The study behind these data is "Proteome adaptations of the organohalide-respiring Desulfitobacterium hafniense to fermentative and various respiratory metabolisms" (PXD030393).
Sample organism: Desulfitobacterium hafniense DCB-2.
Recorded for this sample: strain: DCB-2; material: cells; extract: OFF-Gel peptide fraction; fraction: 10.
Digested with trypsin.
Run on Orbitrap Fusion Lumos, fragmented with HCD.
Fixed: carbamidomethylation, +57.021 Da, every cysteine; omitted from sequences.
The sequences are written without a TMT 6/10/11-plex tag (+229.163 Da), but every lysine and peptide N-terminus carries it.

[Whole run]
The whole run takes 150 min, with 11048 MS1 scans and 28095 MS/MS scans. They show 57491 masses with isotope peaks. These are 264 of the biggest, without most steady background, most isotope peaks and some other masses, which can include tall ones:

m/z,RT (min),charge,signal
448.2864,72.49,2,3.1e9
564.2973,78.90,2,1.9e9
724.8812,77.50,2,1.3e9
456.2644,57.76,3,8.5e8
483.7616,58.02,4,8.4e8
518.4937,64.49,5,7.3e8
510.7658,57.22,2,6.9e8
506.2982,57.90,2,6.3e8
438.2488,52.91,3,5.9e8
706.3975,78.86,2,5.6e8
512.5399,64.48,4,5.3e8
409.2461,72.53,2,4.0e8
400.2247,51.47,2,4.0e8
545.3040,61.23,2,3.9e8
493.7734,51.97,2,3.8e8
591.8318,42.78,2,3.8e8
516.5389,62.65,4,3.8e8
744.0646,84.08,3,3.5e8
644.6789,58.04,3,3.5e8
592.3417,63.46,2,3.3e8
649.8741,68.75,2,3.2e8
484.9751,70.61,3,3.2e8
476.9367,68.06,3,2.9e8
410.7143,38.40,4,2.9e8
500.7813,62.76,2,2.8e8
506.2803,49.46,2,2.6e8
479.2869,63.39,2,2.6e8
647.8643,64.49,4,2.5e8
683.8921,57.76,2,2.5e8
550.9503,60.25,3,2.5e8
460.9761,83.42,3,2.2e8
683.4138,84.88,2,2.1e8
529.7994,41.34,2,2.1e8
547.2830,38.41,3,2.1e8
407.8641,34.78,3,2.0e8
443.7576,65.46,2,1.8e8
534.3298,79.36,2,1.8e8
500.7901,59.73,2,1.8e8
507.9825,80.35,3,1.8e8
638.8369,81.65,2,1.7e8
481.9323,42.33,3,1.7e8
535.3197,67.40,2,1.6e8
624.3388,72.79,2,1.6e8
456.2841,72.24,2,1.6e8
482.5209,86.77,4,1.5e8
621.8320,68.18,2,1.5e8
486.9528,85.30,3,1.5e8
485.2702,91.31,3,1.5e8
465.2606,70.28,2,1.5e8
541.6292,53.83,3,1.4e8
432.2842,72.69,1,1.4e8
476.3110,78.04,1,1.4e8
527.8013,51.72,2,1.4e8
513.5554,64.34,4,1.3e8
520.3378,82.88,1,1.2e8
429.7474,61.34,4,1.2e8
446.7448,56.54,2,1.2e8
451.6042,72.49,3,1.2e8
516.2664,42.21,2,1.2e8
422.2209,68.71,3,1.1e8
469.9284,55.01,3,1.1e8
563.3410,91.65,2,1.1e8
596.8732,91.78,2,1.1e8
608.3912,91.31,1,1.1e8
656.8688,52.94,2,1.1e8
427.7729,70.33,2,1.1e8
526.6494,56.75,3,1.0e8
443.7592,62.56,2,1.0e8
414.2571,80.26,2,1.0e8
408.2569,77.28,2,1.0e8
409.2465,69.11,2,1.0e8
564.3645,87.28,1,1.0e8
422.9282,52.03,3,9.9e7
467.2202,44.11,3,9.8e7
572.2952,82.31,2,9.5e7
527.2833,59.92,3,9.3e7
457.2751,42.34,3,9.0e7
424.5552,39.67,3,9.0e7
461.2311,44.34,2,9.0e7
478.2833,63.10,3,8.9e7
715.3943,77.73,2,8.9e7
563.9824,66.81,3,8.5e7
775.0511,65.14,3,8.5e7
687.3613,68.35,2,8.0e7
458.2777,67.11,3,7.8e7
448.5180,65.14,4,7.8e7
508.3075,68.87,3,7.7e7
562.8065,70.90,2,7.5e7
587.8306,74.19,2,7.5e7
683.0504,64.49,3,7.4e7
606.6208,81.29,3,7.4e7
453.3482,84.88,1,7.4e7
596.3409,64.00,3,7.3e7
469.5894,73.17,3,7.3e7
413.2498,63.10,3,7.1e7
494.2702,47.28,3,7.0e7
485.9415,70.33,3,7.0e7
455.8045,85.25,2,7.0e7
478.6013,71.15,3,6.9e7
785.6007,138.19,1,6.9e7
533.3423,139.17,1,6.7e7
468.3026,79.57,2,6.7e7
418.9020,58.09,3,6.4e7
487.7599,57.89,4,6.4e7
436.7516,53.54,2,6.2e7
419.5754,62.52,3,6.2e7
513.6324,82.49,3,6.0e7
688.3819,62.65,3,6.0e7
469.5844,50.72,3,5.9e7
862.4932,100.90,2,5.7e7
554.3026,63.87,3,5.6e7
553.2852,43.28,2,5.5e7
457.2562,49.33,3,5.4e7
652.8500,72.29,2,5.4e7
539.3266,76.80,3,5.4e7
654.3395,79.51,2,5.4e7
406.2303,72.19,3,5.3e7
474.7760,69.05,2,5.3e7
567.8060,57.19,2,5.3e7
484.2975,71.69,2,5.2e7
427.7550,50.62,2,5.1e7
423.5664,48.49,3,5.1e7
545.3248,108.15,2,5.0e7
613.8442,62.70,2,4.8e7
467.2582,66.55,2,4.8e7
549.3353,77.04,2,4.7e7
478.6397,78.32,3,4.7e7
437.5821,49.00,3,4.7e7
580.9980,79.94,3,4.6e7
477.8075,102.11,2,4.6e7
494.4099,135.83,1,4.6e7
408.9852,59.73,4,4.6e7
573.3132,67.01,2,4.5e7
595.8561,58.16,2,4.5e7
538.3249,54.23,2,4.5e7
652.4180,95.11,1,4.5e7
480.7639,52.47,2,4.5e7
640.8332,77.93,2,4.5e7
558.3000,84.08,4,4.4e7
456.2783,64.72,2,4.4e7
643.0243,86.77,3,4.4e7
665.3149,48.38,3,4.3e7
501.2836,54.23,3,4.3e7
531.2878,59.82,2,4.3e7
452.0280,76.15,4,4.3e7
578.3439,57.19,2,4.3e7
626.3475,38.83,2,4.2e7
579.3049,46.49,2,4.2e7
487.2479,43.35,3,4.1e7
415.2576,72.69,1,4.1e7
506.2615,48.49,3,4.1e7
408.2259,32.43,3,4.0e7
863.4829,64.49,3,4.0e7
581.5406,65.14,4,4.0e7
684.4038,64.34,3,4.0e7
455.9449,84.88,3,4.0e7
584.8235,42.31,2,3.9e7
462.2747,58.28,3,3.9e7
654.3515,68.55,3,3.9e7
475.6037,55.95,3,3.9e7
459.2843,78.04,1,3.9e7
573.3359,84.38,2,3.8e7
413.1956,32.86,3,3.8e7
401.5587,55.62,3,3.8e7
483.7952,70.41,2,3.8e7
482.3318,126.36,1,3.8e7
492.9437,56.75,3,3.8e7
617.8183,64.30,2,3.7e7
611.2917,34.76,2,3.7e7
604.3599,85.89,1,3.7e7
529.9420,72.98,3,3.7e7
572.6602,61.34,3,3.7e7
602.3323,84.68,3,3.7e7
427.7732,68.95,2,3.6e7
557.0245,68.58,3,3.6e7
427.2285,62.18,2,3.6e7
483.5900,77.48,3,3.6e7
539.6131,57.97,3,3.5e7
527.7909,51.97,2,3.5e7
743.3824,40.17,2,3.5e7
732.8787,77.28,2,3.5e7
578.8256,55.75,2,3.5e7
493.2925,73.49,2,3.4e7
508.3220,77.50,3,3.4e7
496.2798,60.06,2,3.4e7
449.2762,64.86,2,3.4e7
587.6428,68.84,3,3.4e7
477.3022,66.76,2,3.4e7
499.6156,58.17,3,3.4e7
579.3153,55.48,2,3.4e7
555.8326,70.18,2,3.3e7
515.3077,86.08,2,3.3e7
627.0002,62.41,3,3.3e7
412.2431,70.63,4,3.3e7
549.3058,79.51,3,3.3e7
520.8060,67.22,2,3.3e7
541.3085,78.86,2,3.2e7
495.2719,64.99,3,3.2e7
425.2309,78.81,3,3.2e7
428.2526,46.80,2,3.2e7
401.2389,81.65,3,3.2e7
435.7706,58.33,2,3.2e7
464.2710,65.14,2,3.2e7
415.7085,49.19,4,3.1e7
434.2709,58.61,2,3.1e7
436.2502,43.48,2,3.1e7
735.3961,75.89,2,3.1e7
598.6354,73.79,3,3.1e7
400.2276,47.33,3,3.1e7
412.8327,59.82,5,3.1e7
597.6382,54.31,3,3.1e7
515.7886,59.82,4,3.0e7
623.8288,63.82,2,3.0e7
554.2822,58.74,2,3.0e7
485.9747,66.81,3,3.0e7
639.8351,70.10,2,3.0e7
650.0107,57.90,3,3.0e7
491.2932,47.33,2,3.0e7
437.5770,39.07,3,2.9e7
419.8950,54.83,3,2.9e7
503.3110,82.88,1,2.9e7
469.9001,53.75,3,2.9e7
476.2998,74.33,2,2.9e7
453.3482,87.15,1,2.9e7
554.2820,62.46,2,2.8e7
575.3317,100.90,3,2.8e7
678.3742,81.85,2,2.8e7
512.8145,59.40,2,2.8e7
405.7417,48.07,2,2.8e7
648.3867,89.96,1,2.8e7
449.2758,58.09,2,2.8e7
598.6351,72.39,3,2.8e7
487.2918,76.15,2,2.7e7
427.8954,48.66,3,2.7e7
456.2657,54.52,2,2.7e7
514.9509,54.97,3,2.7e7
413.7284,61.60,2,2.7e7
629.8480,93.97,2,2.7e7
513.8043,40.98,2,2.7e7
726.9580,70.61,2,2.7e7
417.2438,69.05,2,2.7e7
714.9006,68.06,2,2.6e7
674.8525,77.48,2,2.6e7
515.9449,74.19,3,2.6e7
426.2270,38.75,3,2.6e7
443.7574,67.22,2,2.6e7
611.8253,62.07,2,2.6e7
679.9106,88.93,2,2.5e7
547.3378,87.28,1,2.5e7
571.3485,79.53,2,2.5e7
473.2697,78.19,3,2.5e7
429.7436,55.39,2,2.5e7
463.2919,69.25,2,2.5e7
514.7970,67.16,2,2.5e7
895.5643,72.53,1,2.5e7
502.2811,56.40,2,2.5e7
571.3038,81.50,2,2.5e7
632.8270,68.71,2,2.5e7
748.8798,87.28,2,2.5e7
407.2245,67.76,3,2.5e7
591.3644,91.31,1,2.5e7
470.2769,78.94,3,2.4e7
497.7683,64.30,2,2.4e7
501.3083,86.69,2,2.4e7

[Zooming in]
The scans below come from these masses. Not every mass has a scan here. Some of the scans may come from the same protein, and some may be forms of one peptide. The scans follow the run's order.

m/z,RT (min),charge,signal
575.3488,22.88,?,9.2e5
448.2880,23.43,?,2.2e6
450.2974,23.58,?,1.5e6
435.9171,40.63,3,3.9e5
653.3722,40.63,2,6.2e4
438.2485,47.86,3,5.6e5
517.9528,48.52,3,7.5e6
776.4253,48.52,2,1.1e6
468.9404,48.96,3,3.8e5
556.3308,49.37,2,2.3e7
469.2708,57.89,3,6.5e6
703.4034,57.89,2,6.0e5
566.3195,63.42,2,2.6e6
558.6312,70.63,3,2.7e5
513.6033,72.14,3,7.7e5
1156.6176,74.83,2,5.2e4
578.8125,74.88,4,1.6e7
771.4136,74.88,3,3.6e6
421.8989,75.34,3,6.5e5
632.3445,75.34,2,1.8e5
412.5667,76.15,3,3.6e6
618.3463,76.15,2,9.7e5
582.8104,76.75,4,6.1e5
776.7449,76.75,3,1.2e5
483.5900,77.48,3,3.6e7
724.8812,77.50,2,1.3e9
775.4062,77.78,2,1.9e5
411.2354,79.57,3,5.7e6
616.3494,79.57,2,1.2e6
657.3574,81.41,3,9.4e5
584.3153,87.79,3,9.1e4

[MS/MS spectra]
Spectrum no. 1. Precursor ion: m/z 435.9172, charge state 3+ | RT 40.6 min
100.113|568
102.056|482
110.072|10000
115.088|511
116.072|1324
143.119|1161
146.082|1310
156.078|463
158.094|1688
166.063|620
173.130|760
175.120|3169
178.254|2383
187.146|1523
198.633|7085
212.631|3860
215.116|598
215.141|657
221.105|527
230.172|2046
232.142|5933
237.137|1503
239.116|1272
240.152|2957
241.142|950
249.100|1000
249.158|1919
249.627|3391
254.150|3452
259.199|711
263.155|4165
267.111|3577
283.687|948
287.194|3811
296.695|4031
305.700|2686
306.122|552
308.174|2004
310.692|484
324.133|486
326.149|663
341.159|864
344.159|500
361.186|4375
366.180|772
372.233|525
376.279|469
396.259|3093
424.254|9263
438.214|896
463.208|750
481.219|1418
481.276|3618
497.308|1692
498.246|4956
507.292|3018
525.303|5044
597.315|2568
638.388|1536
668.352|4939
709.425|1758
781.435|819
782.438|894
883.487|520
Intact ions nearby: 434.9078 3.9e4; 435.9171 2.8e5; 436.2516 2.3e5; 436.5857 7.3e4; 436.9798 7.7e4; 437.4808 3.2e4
Possible identities:
1. GHTIAVHEGR (high)
Source protein: Small ribosomal subunit protein uS19 (rpsS, B8G1X0)
Fragment assignments: 175.120 [y1 +R], 232.142 [y2 +G], 361.186 [y3 +E], 498.246 [y4 +H], 249.627 [y4 2+], 597.315 [y5 +V], 668.352 [y6 +A], 781.435 [y7 +I], 287.194 [b1 +G], 424.254 [b2 +H], 212.631 [b2 2+], 525.303 [b3 +T], 263.155 [b3 2+], 638.388 [b4 +I], 709.425 [b5 +A], 158.094 [y1-NH3], 215.116 [y2-NH3], 344.159 [y3-NH3], 481.219 [y4-NH3], 507.292 [b3-H2O], 254.150 [b3-H2O 2+], 310.692 [b4-H2O 2+], 259.199 [a1], 396.259 [a2], 497.308 [a3], 187.146 [internal-TI-CO], 215.141 [internal-TI], 221.105 [internal-HT-H2O], 237.137 [internal-VH], 239.116 [internal-HT], 249.100 [internal-HE-H2O], 267.111 [internal-HE], 306.122 [internal-HEG-H2O], 308.174 [internal-AVH], 324.133 [internal-HEG], 366.180 [internal-VHE], 102.056 [imm E], 110.072 [imm H], 230.172 [intact tag]

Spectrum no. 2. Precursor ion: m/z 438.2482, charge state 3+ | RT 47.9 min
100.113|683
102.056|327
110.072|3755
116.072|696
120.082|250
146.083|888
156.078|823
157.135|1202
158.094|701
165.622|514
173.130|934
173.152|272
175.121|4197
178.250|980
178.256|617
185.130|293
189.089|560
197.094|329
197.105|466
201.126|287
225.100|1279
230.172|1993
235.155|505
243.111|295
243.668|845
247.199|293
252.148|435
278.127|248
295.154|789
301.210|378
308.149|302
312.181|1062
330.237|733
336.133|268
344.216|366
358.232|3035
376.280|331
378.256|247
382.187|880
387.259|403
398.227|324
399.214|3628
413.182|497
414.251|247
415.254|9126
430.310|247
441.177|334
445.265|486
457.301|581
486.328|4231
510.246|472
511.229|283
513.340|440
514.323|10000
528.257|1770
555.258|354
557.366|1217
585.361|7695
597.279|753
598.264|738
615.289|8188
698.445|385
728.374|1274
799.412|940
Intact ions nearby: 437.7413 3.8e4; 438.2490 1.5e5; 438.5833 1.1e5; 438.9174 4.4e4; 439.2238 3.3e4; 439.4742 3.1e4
Possible identities:
1. QGVAISESHR (high)
Source protein: 40-residue YVTN family beta-propeller repeat protein (Dhaf_1470, B8FNZ7)
Fragment assignments: 175.121 [y1 +R], 312.181 [y2 +H], 399.214 [y3 +S], 528.257 [y4 +E], 615.289 [y5 +S], 308.149 [y5 2+], 728.374 [y6 +I], 799.412 [y7 +A], 358.232 [b1 +Q], 415.254 [b2 +G], 514.323 [b3 +V], 585.361 [b4 +A], 698.445 [b5 +I], 158.094 [y1-NH3], 295.154 [y2-NH3], 382.187 [y3-NH3], 510.246 [y4-H2O], 511.229 [y4-NH3], 597.279 [y5-H2O], 598.264 [y5-NH3], 398.227 [b2-NH3], 330.237 [a1], 387.259 [a2], 486.328 [a3], 557.366 [a4], 157.135 [internal-AI-CO], 173.130 [internal-IS-CO], 185.130 [internal-AI], 197.105 [internal-SH-CO], 201.126 [internal-IS], 225.100 [internal-SH], 441.177 [internal-SESH], 102.056 [imm E], 110.072 [imm H], 230.172 [intact tag]

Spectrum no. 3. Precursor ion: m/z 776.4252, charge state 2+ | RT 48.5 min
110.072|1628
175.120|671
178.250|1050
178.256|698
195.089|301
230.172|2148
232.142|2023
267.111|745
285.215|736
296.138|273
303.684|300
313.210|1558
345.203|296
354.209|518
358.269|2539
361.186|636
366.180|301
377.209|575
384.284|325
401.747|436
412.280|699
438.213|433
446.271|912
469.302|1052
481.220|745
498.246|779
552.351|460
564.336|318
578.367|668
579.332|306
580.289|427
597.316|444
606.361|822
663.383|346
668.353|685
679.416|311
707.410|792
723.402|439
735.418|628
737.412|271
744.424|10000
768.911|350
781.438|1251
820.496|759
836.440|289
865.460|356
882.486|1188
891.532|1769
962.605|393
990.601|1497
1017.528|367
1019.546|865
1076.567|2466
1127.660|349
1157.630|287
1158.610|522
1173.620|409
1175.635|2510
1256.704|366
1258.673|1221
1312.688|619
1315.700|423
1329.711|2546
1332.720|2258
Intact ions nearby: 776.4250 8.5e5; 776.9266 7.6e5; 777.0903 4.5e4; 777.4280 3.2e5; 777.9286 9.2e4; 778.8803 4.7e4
Against scan 1, this peptide measures about 246.11 Da heavier. The peaks in common include that scan's y1, y2, y3, y4, y5, y6 and y7.
Possible identities:
1. M[Oxidation]VGHTIAVHEGR (high)
Source protein: Small ribosomal subunit protein uS19 (rpsS, B8G1X0)
Fragment assignments: 175.120 [y1 +R], 232.142 [y2 +G], 361.186 [y3 +E], 498.246 [y4 +H], 597.316 [y5 +V], 668.353 [y6 +A], 781.438 [y7 +I], 882.486 [y8 +T], 1019.546 [y9 +H], 1076.567 [y10 +G], 1175.635 [y11 +V], 377.209 [b1 +M[Oxidation]], 481.220 [y4-NH3], 580.289 [y5-NH3], 865.460 [y8-NH3], 1157.630 [y11-H2O], 1158.610 [y11-NH3], 412.280 [b2-CH4SO], 469.302 [b3-CH4SO], 606.361 [b4-CH4SO], 707.410 [b5-CH4SO], 820.496 [b6-CH4SO], 891.532 [b7-CH4SO], 990.601 [b8-CH4SO], 1127.660 [b9-CH4SO], 1256.704 [b10-CH4SO], 744.424 [prec-CH4SO 2+], 296.138 [internal-GHT], 366.180 [internal-VHE], 110.072 [imm H], 230.172 [intact tag]

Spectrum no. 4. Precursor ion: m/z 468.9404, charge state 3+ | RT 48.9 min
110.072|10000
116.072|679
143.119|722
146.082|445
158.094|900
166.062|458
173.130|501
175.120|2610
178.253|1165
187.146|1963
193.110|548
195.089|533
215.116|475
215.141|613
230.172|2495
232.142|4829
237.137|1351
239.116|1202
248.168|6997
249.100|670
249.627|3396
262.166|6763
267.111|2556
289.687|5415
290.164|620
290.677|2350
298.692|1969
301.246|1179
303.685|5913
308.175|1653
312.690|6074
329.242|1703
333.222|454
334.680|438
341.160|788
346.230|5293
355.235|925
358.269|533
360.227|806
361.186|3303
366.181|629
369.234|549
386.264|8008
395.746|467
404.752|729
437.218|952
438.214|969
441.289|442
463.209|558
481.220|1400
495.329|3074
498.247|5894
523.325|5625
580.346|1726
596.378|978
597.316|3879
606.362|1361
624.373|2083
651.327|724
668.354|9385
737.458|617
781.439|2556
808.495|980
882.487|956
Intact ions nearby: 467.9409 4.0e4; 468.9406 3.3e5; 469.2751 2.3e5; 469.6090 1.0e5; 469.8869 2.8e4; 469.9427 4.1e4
Against scan 1, the neutral mass is about 99.07 Da heavier. Recurring here: that scan's y1, y2, y3, y4, y4 2+, y5, y6 and y7. Shifted by that mass, divided by the ion's charge: that scan's b1 to 386.264 (b2 here), b2 to 523.325 (b3 here), b2 2+ to 262.166 (b3 2+ here), b3 to 624.373 (b4 here), b3 2+ to 312.690 (b4 2+ here).
Possible identities:
1. VGHTIAVHEGR (high)
Source protein: Small ribosomal subunit protein uS19 (rpsS, B8G1X0)
Fragment assignments: 175.120 [y1 +R], 232.142 [y2 +G], 361.186 [y3 +E], 498.247 [y4 +H], 249.627 [y4 2+], 597.316 [y5 +V], 668.354 [y6 +A], 334.680 [y6 2+], 781.439 [y7 +I], 882.487 [y8 +T], 329.242 [b1 +V], 386.264 [b2 +G], 523.325 [b3 +H], 262.166 [b3 2+], 624.373 [b4 +T], 312.690 [b4 2+], 737.458 [b5 +I], 369.234 [b5 2+], 808.495 [b6 +A], 404.752 [b6 2+], 158.094 [y1-NH3], 215.116 [y2-NH3], 481.220 [y4-NH3], 651.327 [y6-NH3], 606.362 [b4-H2O], 303.685 [b4-H2O 2+], 360.227 [b5-H2O 2+], 395.746 [b6-H2O 2+], 301.246 [a1], 358.269 [a2], 495.329 [a3], 596.378 [a4], 187.146 [internal-TI-CO], 195.089 [internal-GH], 215.141 [internal-TI], 237.137 [internal-VH], 239.116 [internal-HT], 249.100 [internal-HE-H2O], 267.111 [internal-HE], 308.175 [internal-AVH], 366.181 [internal-VHE], 437.218 [internal-AVHE], 110.072 [imm H], 230.172 [intact tag]

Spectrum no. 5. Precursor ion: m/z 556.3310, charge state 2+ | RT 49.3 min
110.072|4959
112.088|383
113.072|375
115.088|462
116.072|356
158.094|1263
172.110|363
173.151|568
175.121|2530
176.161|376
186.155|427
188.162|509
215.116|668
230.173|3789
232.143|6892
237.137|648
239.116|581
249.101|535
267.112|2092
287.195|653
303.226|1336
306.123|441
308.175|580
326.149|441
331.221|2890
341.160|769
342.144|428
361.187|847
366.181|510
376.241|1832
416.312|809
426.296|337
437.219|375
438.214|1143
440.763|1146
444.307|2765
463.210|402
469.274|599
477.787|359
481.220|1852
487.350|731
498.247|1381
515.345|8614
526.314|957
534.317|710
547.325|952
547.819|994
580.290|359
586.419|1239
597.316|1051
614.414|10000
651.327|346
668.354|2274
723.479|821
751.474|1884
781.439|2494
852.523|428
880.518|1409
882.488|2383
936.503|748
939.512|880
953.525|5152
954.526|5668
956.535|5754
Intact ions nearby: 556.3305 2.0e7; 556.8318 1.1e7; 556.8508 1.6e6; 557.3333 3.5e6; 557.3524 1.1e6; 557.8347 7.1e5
Relative to scan 1, this peptide measures about 194.08 Da lighter. Recurring here: scan 1's y1, y2, y3, y4, y5, y6 and y7. Shifted by that mass: scan 1's b3 to 331.221 (b1 here), b4 to 444.307 (b2 here), b5 to 515.345 (b3 here).
Possible identities:
1. TIAVHEGR (high)
Source protein: Small ribosomal subunit protein uS19 (rpsS, B8G1X0)
Fragment assignments: 175.121 [y1 +R], 232.143 [y2 +G], 361.187 [y3 +E], 498.247 [y4 +H], 597.316 [y5 +V], 668.354 [y6 +A], 781.439 [y7 +I], 331.221 [b1 +T], 444.307 [b2 +I], 515.345 [b3 +A], 614.414 [b4 +V], 751.474 [b5 +H], 376.241 [b5 2+], 880.518 [b6 +E], 440.763 [b6 2+], 469.274 [b7 2+ +G], 158.094 [y1-NH3], 215.116 [y2-NH3], 481.220 [y4-NH3], 580.290 [y5-NH3], 651.327 [y6-NH3], 426.296 [b2-H2O], 303.226 [a1], 416.312 [a2], 487.350 [a3], 586.419 [a4], 723.479 [a5], 852.523 [a6], 547.325 [prec-H2O 2+], 547.819 [prec-NH3 2+], 237.137 [internal-VH], 239.116 [internal-HE-CO], 249.101 [internal-HE-H2O], 267.112 [internal-HE], 308.175 [internal-AVH], 366.181 [internal-VHE], 437.219 [internal-AVHE], 110.072 [imm H], 112.088 [imm R-NH3], 230.173 [intact tag]

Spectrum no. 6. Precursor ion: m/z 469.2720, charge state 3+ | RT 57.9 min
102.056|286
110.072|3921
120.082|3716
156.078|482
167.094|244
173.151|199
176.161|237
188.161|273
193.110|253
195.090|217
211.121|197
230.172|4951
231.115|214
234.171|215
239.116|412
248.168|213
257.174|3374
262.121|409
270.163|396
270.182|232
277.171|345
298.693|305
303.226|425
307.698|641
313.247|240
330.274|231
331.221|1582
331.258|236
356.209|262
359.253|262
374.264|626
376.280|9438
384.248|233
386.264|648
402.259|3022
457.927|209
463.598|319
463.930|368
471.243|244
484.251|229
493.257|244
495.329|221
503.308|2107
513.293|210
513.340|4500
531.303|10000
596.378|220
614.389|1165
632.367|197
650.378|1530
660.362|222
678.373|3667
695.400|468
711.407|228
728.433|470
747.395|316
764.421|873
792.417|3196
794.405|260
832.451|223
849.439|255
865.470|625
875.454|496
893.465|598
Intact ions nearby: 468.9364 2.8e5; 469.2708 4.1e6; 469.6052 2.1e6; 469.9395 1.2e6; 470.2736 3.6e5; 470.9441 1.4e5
Possible identities:
1. TAEFNTHK (high)
Source protein: Flagellin (Dhaf_4167, B8FTT3)
Fragment assignments: 376.280 [y1 +K], 513.340 [y2 +H], 257.174 [y2 2+], 614.389 [y3 +T], 307.698 [y3 2+], 728.433 [y4 +N], 331.221 [b1 +T], 402.259 [b2 +A], 531.303 [b3 +E], 678.373 [b4 +F], 792.417 [b5 +N], 893.465 [b6 +T], 359.253 [y1-NH3], 495.329 [y2-H2O], 596.378 [y3-H2O], 298.693 [y3-H2O 2+], 711.407 [y4-NH3], 356.209 [y4-NH3 2+], 384.248 [b2-H2O], 513.293 [b3-H2O], 660.362 [b4-H2O], 875.454 [b6-H2O], 303.226 [a1], 374.264 [a2], 503.308 [a3], 650.378 [a4], 764.421 [a5], 865.470 [a6], 463.598 [prec-NH3 3+], 211.121 [internal-TH-CO], 239.116 [internal-TH], 262.121 [internal-FN], 102.056 [imm E], 110.072 [imm H], 120.082 [imm F], 230.172 [intact tag], 463.930 [prec-NH3 3+ isotope]

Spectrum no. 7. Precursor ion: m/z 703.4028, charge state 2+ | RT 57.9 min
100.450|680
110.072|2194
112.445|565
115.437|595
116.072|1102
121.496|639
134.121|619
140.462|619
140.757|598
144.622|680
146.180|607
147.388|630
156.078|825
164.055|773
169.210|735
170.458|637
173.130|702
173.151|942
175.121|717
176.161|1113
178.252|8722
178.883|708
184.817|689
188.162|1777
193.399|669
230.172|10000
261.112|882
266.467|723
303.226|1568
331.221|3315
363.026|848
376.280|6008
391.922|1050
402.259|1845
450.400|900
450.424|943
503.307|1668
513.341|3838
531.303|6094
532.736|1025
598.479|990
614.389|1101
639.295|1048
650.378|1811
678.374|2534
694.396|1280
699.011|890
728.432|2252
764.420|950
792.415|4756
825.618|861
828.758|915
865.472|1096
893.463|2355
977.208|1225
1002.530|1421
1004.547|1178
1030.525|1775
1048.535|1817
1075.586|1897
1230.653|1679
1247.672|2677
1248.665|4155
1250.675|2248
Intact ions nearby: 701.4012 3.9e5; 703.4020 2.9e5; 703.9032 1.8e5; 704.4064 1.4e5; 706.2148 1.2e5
Same neutral mass as scan 6, at another charge and at about the same time. Shared peaks include that scan's b3, b4, b5, b6, y1, y2, y3 and y4.
Possible identities:
1. TAEFNTHK (high)
Source protein: Flagellin (Dhaf_4167, B8FTT3)
Fragment assignments: 376.280 [y1 +K], 513.341 [y2 +H], 614.389 [y3 +T], 728.432 [y4 +N], 1004.547 [y6 +EF], 1075.586 [y7 +A], 331.221 [b1 +T], 402.259 [b2 +A], 531.303 [b3 +E], 678.374 [b4 +F], 792.415 [b5 +N], 893.463 [b6 +T], 1030.525 [b7 +H], 303.226 [a1], 503.307 [a3], 650.378 [a4], 764.420 [a5], 865.472 [a6], 1002.530 [a7], 694.396 [prec-H2O 2+], 110.072 [imm H], 230.172 [intact tag]

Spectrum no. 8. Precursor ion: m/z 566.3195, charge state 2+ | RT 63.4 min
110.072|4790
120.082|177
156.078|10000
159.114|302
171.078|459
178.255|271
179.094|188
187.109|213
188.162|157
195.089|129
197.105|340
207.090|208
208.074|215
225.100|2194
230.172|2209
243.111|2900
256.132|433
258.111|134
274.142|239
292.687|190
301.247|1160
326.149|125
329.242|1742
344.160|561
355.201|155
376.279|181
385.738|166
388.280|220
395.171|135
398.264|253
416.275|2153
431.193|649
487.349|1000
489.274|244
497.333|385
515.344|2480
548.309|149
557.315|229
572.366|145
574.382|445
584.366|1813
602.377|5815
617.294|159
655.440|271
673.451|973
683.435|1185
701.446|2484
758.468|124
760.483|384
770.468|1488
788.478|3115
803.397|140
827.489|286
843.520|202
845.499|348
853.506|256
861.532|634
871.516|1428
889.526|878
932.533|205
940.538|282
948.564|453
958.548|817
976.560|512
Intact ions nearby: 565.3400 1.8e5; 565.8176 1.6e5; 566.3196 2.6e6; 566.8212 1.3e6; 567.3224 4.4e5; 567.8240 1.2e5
Possible identities: no confident match

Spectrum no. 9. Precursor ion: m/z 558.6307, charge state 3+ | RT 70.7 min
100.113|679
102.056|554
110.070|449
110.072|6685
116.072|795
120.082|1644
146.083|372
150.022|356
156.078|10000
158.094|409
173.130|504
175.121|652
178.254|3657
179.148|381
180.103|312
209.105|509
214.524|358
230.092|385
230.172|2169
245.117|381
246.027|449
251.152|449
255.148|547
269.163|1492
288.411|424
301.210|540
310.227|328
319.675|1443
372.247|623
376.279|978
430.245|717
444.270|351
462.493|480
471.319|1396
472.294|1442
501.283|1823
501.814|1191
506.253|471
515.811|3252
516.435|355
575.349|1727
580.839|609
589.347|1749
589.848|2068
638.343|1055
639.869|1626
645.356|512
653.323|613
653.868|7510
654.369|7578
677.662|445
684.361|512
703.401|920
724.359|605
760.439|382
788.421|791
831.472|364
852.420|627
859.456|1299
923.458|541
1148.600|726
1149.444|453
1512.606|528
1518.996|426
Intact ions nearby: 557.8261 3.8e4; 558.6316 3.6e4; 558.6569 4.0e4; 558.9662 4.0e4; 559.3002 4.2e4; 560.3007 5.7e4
Possible identities:
1. EM[Oxidation]FAQAIHAASPR (high)
Source protein: Sigma54 specific transcriptional regulator, Fis family (Dhaf_0233, B8G0N2)
Fragment assignments: 175.121 [y1 +R], 430.245 [y4 +ASP], 501.283 [y5 +A], 638.343 [y6 +H], 319.675 [y6 2+], 506.253 [b2 +EM[Oxidation]], 653.323 [b3 +F], 724.359 [b4 +A], 852.420 [b5 +Q], 923.458 [b6 +A], 158.094 [y1-NH3], 255.148 [y2-NH3], 788.421 [b5-CH4SO], 859.456 [b6-CH4SO], 102.056 [imm E], 110.072 [imm H], 120.082 [imm F], 230.172 [intact tag]

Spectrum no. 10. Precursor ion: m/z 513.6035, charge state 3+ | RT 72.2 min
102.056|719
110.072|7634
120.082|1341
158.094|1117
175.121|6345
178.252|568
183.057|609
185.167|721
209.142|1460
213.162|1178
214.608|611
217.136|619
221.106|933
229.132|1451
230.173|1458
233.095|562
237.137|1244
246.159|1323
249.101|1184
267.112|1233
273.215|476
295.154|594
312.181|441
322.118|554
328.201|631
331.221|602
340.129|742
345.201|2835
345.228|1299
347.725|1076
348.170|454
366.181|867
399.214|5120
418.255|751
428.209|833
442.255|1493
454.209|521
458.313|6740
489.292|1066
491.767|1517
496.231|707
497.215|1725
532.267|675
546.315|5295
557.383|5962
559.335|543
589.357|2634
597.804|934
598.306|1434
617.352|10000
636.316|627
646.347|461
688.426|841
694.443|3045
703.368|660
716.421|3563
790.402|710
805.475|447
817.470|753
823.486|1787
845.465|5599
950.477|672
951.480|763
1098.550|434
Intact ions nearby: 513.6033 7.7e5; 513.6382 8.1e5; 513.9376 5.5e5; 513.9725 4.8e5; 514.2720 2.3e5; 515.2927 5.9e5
Possible identities: not identified

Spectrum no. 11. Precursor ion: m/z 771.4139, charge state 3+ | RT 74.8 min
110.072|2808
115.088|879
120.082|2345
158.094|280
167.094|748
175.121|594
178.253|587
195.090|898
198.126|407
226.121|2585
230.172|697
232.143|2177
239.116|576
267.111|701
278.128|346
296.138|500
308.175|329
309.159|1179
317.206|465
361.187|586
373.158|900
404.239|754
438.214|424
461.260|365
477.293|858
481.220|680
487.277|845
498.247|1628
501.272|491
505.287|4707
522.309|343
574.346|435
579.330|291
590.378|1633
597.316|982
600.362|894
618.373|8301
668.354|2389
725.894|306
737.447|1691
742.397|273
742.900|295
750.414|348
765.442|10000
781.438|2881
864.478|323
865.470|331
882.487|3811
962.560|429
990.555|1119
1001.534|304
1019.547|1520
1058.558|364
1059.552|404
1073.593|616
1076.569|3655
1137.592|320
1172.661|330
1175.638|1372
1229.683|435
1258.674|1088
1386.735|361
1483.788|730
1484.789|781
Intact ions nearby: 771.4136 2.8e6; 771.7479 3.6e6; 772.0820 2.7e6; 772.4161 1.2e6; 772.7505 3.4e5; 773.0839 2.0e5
Against scan 3, the neutral mass is about 760.38 Da heavier. Recurring here: scan 3's y4, y5, y6, y7, y8, y9, y10 and y11. Shifted by that mass: that scan's b1 to 1137.592 (b8 here).
Possible identities:
1. SSTIFPQM[Oxidation]VGHTIAVHEGR (high)
Source protein: Small ribosomal subunit protein uS19 (rpsS, B8G1X0)
Fragment assignments: 175.121 [y1 +R], 232.143 [y2 +G], 361.187 [y3 +E], 498.247 [y4 +H], 597.316 [y5 +V], 668.354 [y6 +A], 781.438 [y7 +I], 882.487 [y8 +T], 1019.547 [y9 +H], 1076.569 [y10 +G], 1175.638 [y11 +V], 317.206 [b1 +S], 404.239 [b2 +S], 505.287 [b3 +T], 618.373 [b4 +I], 765.442 [b5 +F], 990.555 [b7 +PQ], 1137.592 [b8 +M[Oxidation]], 158.094 [y1-NH3], 481.220 [y4-NH3], 864.478 [y8-H2O], 1001.534 [y9-H2O], 501.272 [y9-H2O 2+], 1058.558 [y10-H2O], 1059.552 [y10-NH3], 1258.674 [y12-CH4SO], 1386.735 [y13-CH4SO], 1483.788 [y14-CH4SO], 487.277 [b3-H2O], 600.362 [b4-H2O], 1073.593 [b8-CH4SO], 1172.661 [b9-CH4SO], 1229.683 [b10-CH4SO], 477.293 [a3], 590.378 [a4], 737.447 [a5], 962.560 [a7], 167.094 [internal-GH-CO], 195.090 [internal-GH], 198.126 [internal-PQ-CO], 226.121 [internal-PQ], 239.116 [internal-HT], 267.111 [internal-HE], 278.128 [internal-GHT-H2O], 296.138 [internal-GHT], 308.175 [internal-AVH], 373.158 [internal-PQM[Oxidation]], 110.072 [imm H], 120.082 [imm F], 230.172 [intact tag], 1484.789 [y14-CH4SO isotope]

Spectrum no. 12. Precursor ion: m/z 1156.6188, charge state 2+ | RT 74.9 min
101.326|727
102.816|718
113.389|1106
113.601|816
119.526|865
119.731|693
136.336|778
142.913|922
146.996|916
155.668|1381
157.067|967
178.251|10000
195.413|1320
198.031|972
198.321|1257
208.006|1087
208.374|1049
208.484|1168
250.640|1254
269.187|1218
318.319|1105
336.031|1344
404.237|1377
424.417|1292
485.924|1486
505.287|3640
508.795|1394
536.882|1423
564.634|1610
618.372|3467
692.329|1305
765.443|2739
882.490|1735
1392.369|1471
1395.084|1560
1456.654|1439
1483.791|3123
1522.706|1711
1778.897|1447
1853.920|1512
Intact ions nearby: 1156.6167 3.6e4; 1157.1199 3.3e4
The same neutral mass as scan 11, in a different charge state and at about the same time. Recurring here: that scan's b2, b3, b4, b5 and y8.
Possible identities:
1. SSTIFPQM[Oxidation]VGHTIAVHEGR (fairly high)
Source protein: Small ribosomal subunit protein uS19 (rpsS, B8G1X0)
Fragment assignments: 882.490 [y8], 404.237 [b2 +SS], 505.287 [b3 +T], 618.372 [b4 +I], 765.443 [b5 +F], 1483.791 [y14-CH4SO]

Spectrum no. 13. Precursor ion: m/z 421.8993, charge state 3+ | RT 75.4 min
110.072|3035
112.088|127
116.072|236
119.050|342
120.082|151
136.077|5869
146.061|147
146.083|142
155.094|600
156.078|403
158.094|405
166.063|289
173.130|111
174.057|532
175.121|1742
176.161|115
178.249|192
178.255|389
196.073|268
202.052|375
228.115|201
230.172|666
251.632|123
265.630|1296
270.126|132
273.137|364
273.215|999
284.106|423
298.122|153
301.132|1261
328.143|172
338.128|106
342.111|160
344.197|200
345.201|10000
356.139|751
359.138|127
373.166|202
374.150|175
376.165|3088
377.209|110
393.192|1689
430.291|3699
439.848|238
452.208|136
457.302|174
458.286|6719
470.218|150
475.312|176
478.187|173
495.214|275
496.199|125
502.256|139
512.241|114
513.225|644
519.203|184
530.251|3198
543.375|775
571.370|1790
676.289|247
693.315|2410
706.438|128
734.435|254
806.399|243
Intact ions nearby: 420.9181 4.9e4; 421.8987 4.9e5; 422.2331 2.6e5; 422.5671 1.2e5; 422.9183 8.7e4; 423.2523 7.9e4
Possible identities:
1. DLIYHW[Dioxidation]R (fairly high)
Source protein: Type III pantothenate kinase (coaX, B8FZE5)
Fragment assignments: 175.121 [y1 +R], 393.192 [y2 +W[Dioxidation]], 530.251 [y3 +H], 265.630 [y3 2+], 693.315 [y4 +Y], 806.399 [y5 +I], 345.201 [b1 +D], 458.286 [b2 +L], 571.370 [b3 +I], 734.435 [b4 +Y], 158.094 [y1-NH3], 376.165 [y2-NH3], 512.241 [y3-H2O], 513.225 [y3-NH3], 676.289 [y4-NH3], 430.291 [a2], 543.375 [a3], 706.438 [a4], 273.137 [internal-YH-CO], 301.132 [internal-YH], 328.143 [internal-HW[Dioxidation]-CO], 356.139 [internal-HW[Dioxidation]], 519.203 [internal-YHW[Dioxidation]], 110.072 [imm H], 112.088 [imm R-NH3], 136.077 [imm Y], 230.172 [intact tag]

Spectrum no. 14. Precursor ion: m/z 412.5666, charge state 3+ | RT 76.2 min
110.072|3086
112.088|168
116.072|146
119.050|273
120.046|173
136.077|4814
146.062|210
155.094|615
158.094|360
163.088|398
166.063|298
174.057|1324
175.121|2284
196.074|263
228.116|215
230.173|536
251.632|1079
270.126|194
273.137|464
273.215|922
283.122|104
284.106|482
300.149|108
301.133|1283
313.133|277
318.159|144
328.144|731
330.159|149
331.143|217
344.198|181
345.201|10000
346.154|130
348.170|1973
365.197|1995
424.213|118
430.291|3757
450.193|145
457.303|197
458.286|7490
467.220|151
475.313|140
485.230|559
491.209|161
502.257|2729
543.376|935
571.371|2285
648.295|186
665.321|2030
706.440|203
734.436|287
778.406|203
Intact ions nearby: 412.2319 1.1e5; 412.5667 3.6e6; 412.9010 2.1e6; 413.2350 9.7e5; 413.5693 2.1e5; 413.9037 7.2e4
Against scan 13, this peptide measures about 28.00 Da lighter. The peaks in common include that scan's b1, b2, b3, b4 and y1. Moved by the same mass, divided by the ion's charge: scan 13's y2 to 365.197, y3 to 502.257, y3 2+ to 251.632, y4 to 665.321, y5 to 778.406.
Possible identities:
1. DLIYHW[Trp->Kynurenin]R (fairly high)
Source protein: Type III pantothenate kinase (coaX, B8FZE5)
Fragment assignments: 175.121 [y1 +R], 365.197 [y2 +W[Trp->Kynurenin]], 502.257 [y3 +H], 251.632 [y3 2+], 665.321 [y4 +Y], 778.406 [y5 +I], 345.201 [b1 +D], 458.286 [b2 +L], 571.371 [b3 +I], 734.436 [b4 +Y], 158.094 [y1-NH3], 348.170 [y2-NH3], 485.230 [y3-NH3], 648.295 [y4-NH3], 430.291 [a2], 543.376 [a3], 706.440 [a4], 273.137 [internal-YH-CO], 300.149 [internal-HW[Trp->Kynurenin]-CO], 301.133 [internal-YH], 328.144 [internal-HW[Trp->Kynurenin]], 491.209 [internal-YHW[Trp->Kynurenin]], 110.072 [imm H], 112.088 [imm R-NH3], 136.077 [imm Y], 230.173 [intact tag]

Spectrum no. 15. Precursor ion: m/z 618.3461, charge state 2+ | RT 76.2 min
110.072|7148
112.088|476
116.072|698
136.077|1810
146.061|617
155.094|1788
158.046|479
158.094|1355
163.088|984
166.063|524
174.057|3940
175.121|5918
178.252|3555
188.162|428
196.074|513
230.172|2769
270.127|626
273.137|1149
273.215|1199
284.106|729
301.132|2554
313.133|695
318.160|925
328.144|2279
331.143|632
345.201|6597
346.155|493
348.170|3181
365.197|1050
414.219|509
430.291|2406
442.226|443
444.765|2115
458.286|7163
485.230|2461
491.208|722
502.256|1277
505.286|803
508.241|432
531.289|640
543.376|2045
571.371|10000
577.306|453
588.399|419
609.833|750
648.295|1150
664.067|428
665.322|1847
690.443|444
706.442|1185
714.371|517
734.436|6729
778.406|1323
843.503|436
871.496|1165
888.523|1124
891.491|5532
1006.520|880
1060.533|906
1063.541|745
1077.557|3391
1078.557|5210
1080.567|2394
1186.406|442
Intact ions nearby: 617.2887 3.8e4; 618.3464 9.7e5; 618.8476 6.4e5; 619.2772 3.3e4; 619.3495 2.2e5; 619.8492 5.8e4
The same neutral mass as scan 14, at another charge and at about the same time. Shared peaks include that scan's b2, b3, b4, y1, y2, y3, y4 and y5.
Possible identities:
1. DLIYHW[Trp->Kynurenin]R (fairly high)
Source protein: Type III pantothenate kinase (coaX, B8FZE5)
Fragment assignments: 175.121 [y1 +R], 365.197 [y2 +W[Trp->Kynurenin]], 502.256 [y3 +H], 665.322 [y4 +Y], 778.406 [y5 +I], 891.491 [y6 +L], 345.201 [b1 +D], 458.286 [b2 +L], 571.371 [b3 +I], 734.436 [b4 +Y], 871.496 [b5 +H], 531.289 [b6 2+ +W[Trp->Kynurenin]], 158.094 [y1-NH3], 348.170 [y2-NH3], 485.230 [y3-NH3], 648.295 [y4-NH3], 430.291 [a2], 543.376 [a3], 706.442 [a4], 843.503 [a5], 609.833 [prec-NH3 2+], 273.137 [internal-YH-CO], 301.132 [internal-YH], 328.144 [internal-HW[Trp->Kynurenin]], 414.219 [internal-IYH], 491.208 [internal-YHW[Trp->Kynurenin]], 110.072 [imm H], 112.088 [imm R-NH3], 136.077 [imm Y], 230.172 [intact tag]

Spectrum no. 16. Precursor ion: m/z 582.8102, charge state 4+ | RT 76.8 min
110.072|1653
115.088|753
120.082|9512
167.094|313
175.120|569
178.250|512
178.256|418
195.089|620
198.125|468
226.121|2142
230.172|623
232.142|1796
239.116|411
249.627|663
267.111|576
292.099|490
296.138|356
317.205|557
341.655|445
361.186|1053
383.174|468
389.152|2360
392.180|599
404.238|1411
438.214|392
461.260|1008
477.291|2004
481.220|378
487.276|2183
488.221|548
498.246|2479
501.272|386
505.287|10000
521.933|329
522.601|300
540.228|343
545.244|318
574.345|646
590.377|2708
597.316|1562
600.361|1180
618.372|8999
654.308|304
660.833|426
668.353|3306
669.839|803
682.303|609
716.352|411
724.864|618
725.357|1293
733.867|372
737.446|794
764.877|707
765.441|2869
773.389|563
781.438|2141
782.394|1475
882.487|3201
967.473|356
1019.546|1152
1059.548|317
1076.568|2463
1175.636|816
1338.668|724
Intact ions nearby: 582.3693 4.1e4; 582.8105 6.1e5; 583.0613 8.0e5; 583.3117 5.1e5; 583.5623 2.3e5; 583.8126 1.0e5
Relative to scan 12, the neutral mass is about 15.99 Da heavier. Shared peaks include scan 12's b2, b3, b4, b5 and y8.
Possible identities:
1. SSTIFPQM[Dioxidation]VGHTIAVHEGR (fairly high)
Source protein: Small ribosomal subunit protein uS19 (rpsS, B8G1X0)
Fragment assignments: 175.120 [y1 +R], 232.142 [y2 +G], 361.186 [y3 +E], 498.246 [y4 +H], 249.627 [y4 2+], 597.316 [y5 +V], 668.353 [y6 +A], 781.438 [y7 +I], 882.487 [y8 +T], 1019.546 [y9 +H], 1076.568 [y10 +G], 1175.636 [y11 +V], 1338.668 [y12 +M[Dioxidation]], 669.839 [y12 2+], 733.867 [y13 2+ +Q], 782.394 [y14 2+ +P], 521.933 [y14 3+], 317.205 [b1 +S], 404.238 [b2 +S], 505.287 [b3 +T], 618.372 [b4 +I], 765.441 [b5 +F], 481.220 [y4-NH3], 501.272 [y9-H2O 2+], 1059.548 [y10-NH3], 660.833 [y12-H2O 2+], 724.864 [y13-H2O 2+], 725.357 [y13-NH3 2+], 773.389 [y14-H2O 2+], 487.276 [b3-H2O], 600.361 [b4-H2O], 477.291 [a3], 590.377 [a4], 737.446 [a5], 167.094 [internal-GH-CO], 195.089 [internal-GH], 198.125 [internal-PQ-CO], 226.121 [internal-PQ], 239.116 [internal-HT], 267.111 [internal-HE], 292.099 [internal-QM[Dioxidation]], 296.138 [internal-GHT], 389.152 [internal-PQM[Dioxidation]], 488.221 [internal-PQM[Dioxidation]V], 545.244 [internal-PQM[Dioxidation]VG], 682.303 [internal-PQM[Dioxidation]VGH], 110.072 [imm H], 120.082 [imm F], 230.172 [intact tag]

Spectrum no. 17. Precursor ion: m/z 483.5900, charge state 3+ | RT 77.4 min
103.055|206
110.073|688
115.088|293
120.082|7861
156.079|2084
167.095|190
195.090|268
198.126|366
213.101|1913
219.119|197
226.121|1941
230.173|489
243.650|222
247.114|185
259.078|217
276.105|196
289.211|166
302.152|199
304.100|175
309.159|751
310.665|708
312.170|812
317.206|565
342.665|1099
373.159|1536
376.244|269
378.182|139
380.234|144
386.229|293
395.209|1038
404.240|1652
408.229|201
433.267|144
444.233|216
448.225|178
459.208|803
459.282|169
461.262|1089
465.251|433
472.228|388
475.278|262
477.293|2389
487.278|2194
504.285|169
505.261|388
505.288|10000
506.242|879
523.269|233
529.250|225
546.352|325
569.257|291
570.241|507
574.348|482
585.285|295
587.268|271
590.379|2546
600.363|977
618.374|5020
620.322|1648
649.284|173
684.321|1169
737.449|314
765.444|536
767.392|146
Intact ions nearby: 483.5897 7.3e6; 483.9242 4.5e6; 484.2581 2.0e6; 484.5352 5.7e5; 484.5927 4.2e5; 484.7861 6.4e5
Against scan 11, this peptide measures about 863.47 Da lighter. Shared peaks include scan 11's b1, b2, b3, b4 and b5. Shifted by that mass: scan 11's y9 to 156.079 (y1 here), y10 to 213.101 (y2 here), y11 to 312.170 (y3 here).
Possible identities:
1. SSTIFPQM[Oxidation]VGH (high)
Source protein: Small ribosomal subunit protein uS19 (rpsS, B8G1X0)
Fragment assignments: 156.079 [y1 +H], 213.101 [y2 +G], 312.170 [y3 +V], 459.208 [y4 +M[Oxidation]], 587.268 [y5 +Q], 684.321 [y6 +P], 342.665 [y6 2+], 523.269 [y9 2+ +TIF], 317.206 [b1 +S], 404.240 [b2 +S], 505.288 [b3 +T], 618.374 [b4 +I], 765.444 [b5 +F], 195.090 [y2-H2O], 395.209 [y4-CH4SO], 570.241 [y5-NH3], 620.322 [y6-CH4SO], 310.665 [y6-CH4SO 2+], 767.392 [y7-CH4SO], 386.229 [b2-H2O], 487.278 [b3-H2O], 600.363 [b4-H2O], 289.211 [a1], 376.244 [a2], 477.293 [a3], 590.379 [a4], 737.449 [a5], 198.126 [internal-PQ-CO], 219.119 [internal-M[Oxidation]V-CO], 226.121 [internal-PQ], 247.114 [internal-M[Oxidation]V], 276.105 [internal-QM[Oxidation]], 373.159 [internal-PQM[Oxidation]], 472.228 [internal-PQM[Oxidation]V], 529.250 [internal-PQM[Oxidation]VG], 110.073 [imm H], 120.082 [imm F], 230.173 [intact tag]

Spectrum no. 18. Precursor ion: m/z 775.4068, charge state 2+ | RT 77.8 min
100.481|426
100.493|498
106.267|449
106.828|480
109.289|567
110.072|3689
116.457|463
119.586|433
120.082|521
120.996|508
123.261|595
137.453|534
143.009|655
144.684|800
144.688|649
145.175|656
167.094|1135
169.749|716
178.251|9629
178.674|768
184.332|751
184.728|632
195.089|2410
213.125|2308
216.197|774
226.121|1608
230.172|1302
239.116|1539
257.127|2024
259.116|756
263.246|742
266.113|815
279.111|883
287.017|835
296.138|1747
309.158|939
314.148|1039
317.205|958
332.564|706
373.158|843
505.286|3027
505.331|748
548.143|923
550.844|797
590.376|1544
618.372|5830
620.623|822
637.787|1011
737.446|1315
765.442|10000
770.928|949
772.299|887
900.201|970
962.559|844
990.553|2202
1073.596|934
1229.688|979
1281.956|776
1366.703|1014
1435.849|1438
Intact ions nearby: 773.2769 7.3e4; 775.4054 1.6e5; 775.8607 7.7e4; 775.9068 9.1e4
Compared with scan 17, the neutral mass is about 101.05 Da heavier. Shared peaks include that scan's b1, b3, b4 and b5. Moved by the same mass: scan 17's y1 to 257.127 (y2 here), y2 to 314.148 (y3 here).
Possible identities:
1. SSTIFPQM[Oxidation]VGHT (high)
Source protein: Small ribosomal subunit protein uS19 (rpsS, B8G1X0)
Fragment assignments: 257.127 [y2 +HT], 314.148 [y3 +G], 317.205 [b1 +S], 505.286 [b3 +ST], 618.372 [b4 +I], 765.442 [b5 +F], 990.553 [b7 +PQ], 239.116 [y2-H2O], 296.138 [y3-H2O], 1073.596 [b8-CH4SO], 1229.688 [b10-CH4SO], 590.376 [a4], 737.446 [a5], 962.559 [a7], 373.158 [internal-PQM[Oxidation]], 110.072 [imm H], 120.082 [imm F], 230.172 [intact tag]

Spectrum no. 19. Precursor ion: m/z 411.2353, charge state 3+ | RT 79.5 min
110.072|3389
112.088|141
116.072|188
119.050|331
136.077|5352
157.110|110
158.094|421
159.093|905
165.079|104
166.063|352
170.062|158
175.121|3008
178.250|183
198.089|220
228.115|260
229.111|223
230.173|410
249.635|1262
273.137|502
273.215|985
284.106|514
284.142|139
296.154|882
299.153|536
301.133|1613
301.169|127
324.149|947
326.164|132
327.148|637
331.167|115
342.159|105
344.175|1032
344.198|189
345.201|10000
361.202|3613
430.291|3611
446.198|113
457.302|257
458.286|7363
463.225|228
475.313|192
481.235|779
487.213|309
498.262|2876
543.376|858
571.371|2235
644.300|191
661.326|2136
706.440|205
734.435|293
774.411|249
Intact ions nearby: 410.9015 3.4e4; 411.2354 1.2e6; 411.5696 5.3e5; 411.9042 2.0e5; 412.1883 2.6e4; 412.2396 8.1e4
Compared with scan 15, the neutral mass is about 3.99 Da lighter. Recurring here: that scan's b1, b2, b3, b4 and y1. Shifted by that mass: scan 15's y2 to 361.202, y3 to 498.262, y4 to 661.326, y5 to 774.411.
Possible identities:
1. DLIYHWR (high)
Source protein: Type III pantothenate kinase (coaX, B8FZE5)
Fragment assignments: 175.121 [y1 +R], 361.202 [y2 +W], 498.262 [y3 +H], 249.635 [y3 2+], 661.326 [y4 +Y], 331.167 [y4 2+], 774.411 [y5 +I], 345.201 [b1 +D], 458.286 [b2 +L], 571.371 [b3 +I], 734.435 [b4 +Y], 157.110 [y1-H2O], 158.094 [y1-NH3], 344.175 [y2-NH3], 481.235 [y3-NH3], 644.300 [y4-NH3], 430.291 [a2], 543.376 [a3], 706.440 [a4], 273.137 [internal-YH-CO], 296.154 [internal-HW-CO], 301.133 [internal-YH], 324.149 [internal-HW], 487.213 [internal-YHW], 110.072 [imm H], 112.088 [imm R-NH3], 136.077 [imm Y], 159.093 [imm W], 230.173 [intact tag]

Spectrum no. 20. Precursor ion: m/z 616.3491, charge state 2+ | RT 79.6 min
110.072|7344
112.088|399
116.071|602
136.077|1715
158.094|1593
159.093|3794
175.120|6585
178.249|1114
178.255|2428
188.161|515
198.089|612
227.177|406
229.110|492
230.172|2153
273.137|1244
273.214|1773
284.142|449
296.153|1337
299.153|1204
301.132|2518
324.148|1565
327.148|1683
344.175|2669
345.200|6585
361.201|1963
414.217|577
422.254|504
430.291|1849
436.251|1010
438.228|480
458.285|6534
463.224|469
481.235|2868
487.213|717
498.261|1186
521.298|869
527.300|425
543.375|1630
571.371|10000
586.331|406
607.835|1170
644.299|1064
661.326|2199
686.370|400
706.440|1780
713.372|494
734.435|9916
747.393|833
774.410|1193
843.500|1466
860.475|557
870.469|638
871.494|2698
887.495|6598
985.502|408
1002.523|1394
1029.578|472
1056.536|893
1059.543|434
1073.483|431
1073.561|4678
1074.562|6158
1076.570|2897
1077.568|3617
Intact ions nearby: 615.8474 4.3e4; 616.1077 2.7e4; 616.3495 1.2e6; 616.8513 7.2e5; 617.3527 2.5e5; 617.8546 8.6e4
Same neutral mass as scan 19, in a different charge state and at about the same time. Shared peaks include scan 19's b2, b3, b4, y1, y2, y3, y4 and y5.
Possible identities:
1. DLIYHWR (high)
Source protein: Type III pantothenate kinase (coaX, B8FZE5)
Fragment assignments: 175.120 [y1 +R], 361.201 [y2 +W], 498.261 [y3 +H], 661.326 [y4 +Y], 774.410 [y5 +I], 887.495 [y6 +L], 345.200 [b1 +D], 458.285 [b2 +L], 571.371 [b3 +I], 734.435 [b4 +Y], 871.494 [b5 +H], 436.251 [b5 2+], 158.094 [y1-NH3], 344.175 [y2-NH3], 481.235 [y3-NH3], 644.299 [y4-NH3], 870.469 [y6-NH3], 430.291 [a2], 543.375 [a3], 706.440 [a4], 843.500 [a5], 607.835 [prec-NH3 2+], 227.177 [internal-LI], 273.137 [internal-YH-CO], 296.153 [internal-HW-CO], 301.132 [internal-YH], 324.148 [internal-HW], 414.217 [internal-IYH], 487.213 [internal-YHW], 527.300 [internal-LIYH], 110.072 [imm H], 112.088 [imm R-NH3], 136.077 [imm Y], 159.093 [imm W], 230.172 [intact tag]

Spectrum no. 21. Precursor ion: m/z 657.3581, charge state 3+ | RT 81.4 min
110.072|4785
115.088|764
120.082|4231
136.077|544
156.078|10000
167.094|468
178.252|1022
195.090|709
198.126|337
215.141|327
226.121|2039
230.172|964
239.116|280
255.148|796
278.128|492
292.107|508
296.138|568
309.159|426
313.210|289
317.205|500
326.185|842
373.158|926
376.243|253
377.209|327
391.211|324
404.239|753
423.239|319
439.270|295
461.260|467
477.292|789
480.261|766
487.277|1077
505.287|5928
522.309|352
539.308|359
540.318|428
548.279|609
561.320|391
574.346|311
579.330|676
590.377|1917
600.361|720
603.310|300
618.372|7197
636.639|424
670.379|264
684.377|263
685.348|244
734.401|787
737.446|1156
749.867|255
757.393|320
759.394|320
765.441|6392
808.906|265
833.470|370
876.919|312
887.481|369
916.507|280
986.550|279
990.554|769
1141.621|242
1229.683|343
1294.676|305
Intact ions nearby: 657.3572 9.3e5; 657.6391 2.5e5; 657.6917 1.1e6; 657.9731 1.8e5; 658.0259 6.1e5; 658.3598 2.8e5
Against scan 11, this peptide measures about 342.17 Da lighter. The peaks in common include that scan's b1, b2, b3, b4, b5 and b7. Moved by the same mass: that scan's y4 to 156.078 (y1 here), y5 to 255.148 (y2 here), y6 to 326.185 (y3 here), y7 to 439.270 (y4 here), y8 to 540.318 (y5 here).
Possible identities:
1. SSTIFPQM[Oxidation]VGHTIAVH (high)
Source protein: Small ribosomal subunit protein uS19 (rpsS, B8G1X0)
Fragment assignments: 156.078 [y1 +H], 255.148 [y2 +V], 326.185 [y3 +A], 439.270 [y4 +I], 540.318 [y5 +T], 734.401 [y7 +GH], 833.470 [y8 +V], 603.310 [y11 2+ +PQM[Oxidation]], 317.205 [b1 +S], 404.239 [b2 +S], 505.287 [b3 +T], 618.372 [b4 +I], 765.441 [b5 +F], 990.554 [b7 +PQ], 522.309 [y5-H2O], 916.507 [y9-CH4SO], 1141.621 [y11-CH4SO], 487.277 [b3-H2O], 600.361 [b4-H2O], 1229.683 [b10-CH4SO], 757.393 [b12-H2O 2+], 376.243 [a2], 477.292 [a3], 590.377 [a4], 737.446 [a5], 167.094 [internal-GH-CO], 195.090 [internal-GH], 198.126 [internal-PQ-CO], 215.141 [internal-TI], 226.121 [internal-PQ], 239.116 [internal-HT], 278.128 [internal-GHT-H2O], 296.138 [internal-GHT], 373.158 [internal-PQM[Oxidation]], 423.239 [internal-HTIA], 110.072 [imm H], 120.082 [imm F], 230.172 [intact tag]

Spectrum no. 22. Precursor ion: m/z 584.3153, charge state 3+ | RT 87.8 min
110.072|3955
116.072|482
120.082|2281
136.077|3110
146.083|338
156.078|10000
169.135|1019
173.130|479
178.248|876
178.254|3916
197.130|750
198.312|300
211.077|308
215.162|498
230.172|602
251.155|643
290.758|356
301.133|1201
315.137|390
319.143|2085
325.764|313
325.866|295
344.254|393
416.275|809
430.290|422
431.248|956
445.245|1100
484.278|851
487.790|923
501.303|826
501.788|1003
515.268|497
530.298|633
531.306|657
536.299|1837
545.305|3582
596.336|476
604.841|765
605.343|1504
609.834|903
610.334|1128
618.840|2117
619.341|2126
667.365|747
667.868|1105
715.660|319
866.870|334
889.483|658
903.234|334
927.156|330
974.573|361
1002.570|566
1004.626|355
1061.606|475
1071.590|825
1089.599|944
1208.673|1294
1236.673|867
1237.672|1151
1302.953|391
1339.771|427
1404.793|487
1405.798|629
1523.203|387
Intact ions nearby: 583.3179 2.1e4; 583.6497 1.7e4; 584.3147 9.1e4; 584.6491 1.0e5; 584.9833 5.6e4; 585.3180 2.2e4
Possible identities:
1. RDPYGAISFPVYH (high)
Source protein: Cystathionine gamma-synthase (Dhaf_1383, B8G2C1)
Fragment assignments: 156.078 [y1 +H], 319.143 [y2 +Y], 515.268 [y4 +PV], 501.303 [b2 +RD], 251.155 [b2 2+], 889.483 [b6], 445.245 [b6 2+], 1002.570 [b7 +I], 501.788 [b7 2+], 1089.599 [b8 +S], 545.305 [b8 2+], 1236.673 [b9 +F], 618.840 [b9 2+], 667.365 [b10 2+ +P], 301.133 [y2-H2O], 484.278 [b2-NH3], 1071.590 [b8-H2O], 536.299 [b8-H2O 2+], 609.834 [b9-H2O 2+], 974.573 [a7], 1061.606 [a8], 1208.673 [a9], 169.135 [internal-PV-CO], 197.130 [internal-PV], 110.072 [imm H], 120.082 [imm F], 136.077 [imm Y], 230.172 [intact tag], 610.334 [b9-H2O 2+ isotope], 619.341 [b9 2+ isotope], 667.868 [b10 2+ isotope], 1237.672 [b9 isotope]

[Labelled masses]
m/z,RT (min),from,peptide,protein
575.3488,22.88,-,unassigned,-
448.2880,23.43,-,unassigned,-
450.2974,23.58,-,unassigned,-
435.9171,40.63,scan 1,GHTIAVHEGR,rpsS
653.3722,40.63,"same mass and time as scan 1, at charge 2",GHTIAVHEGR,rpsS
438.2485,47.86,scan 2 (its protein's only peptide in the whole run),QGVAISESHR,40-residue YVTN family beta-propeller repeat protein (B8FNZ7) (rests on one peptide)
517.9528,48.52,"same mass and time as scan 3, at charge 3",M[Oxidation]VGHTIAVHEGR,rpsS
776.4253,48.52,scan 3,M[Oxidation]VGHTIAVHEGR,rpsS
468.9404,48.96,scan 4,VGHTIAVHEGR,rpsS
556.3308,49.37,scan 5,TIAVHEGR,rpsS
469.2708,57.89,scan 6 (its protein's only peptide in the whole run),TAEFNTHK,Flagellin (B8FTT3) (rests on one peptide)
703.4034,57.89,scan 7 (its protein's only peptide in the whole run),TAEFNTHK,Flagellin (B8FTT3) (rests on one peptide)
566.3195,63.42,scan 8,unassigned,-
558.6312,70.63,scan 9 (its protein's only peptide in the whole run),EM[Oxidation]FAQAIHAASPR,"Sigma54 specific transcriptional regulator, Fis family (B8G0N2) (rests on one peptide)"
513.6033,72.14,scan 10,unassigned,-
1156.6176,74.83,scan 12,SSTIFPQM[Oxidation]VGHTIAVHEGR,rpsS
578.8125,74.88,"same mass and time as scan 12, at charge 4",SSTIFPQM[Oxidation]VGHTIAVHEGR,rpsS
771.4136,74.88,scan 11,SSTIFPQM[Oxidation]VGHTIAVHEGR,rpsS
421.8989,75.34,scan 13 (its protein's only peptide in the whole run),DLIYHW[Dioxidation]R,coaX (rests on one peptide)
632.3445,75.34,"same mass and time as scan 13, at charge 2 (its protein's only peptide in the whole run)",DLIYHW[Dioxidation]R,coaX (rests on one peptide)
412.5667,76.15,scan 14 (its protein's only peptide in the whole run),DLIYHW[Trp->Kynurenin]R,coaX (rests on one peptide)
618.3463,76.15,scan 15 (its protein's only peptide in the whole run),DLIYHW[Trp->Kynurenin]R,coaX (rests on one peptide)
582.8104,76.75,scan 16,SSTIFPQM[Dioxidation]VGHTIAVHEGR,rpsS
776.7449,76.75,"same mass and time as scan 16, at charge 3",SSTIFPQM[Dioxidation]VGHTIAVHEGR,rpsS
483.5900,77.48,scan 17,SSTIFPQM[Oxidation]VGH,rpsS
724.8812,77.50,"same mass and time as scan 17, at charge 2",SSTIFPQM[Oxidation]VGH,rpsS
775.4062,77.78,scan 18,SSTIFPQM[Oxidation]VGHT,rpsS
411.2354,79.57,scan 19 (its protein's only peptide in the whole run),DLIYHWR,coaX (rests on one peptide)
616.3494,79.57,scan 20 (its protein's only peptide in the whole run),DLIYHWR,coaX (rests on one peptide)
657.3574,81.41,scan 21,SSTIFPQM[Oxidation]VGHTIAVH,rpsS
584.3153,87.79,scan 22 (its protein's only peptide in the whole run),RDPYGAISFPVYH,Cystathionine gamma-synthase (B8G2C1) (rests on one peptide)

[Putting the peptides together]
- Scans 1, 3, 4, 5, 11, 12, 16, 17, 18 and 21: 8 peptides of Small ribosomal subunit protein uS19 (rpsS, B8G1X0). These scans cover residues 37-55 of its 93 residues.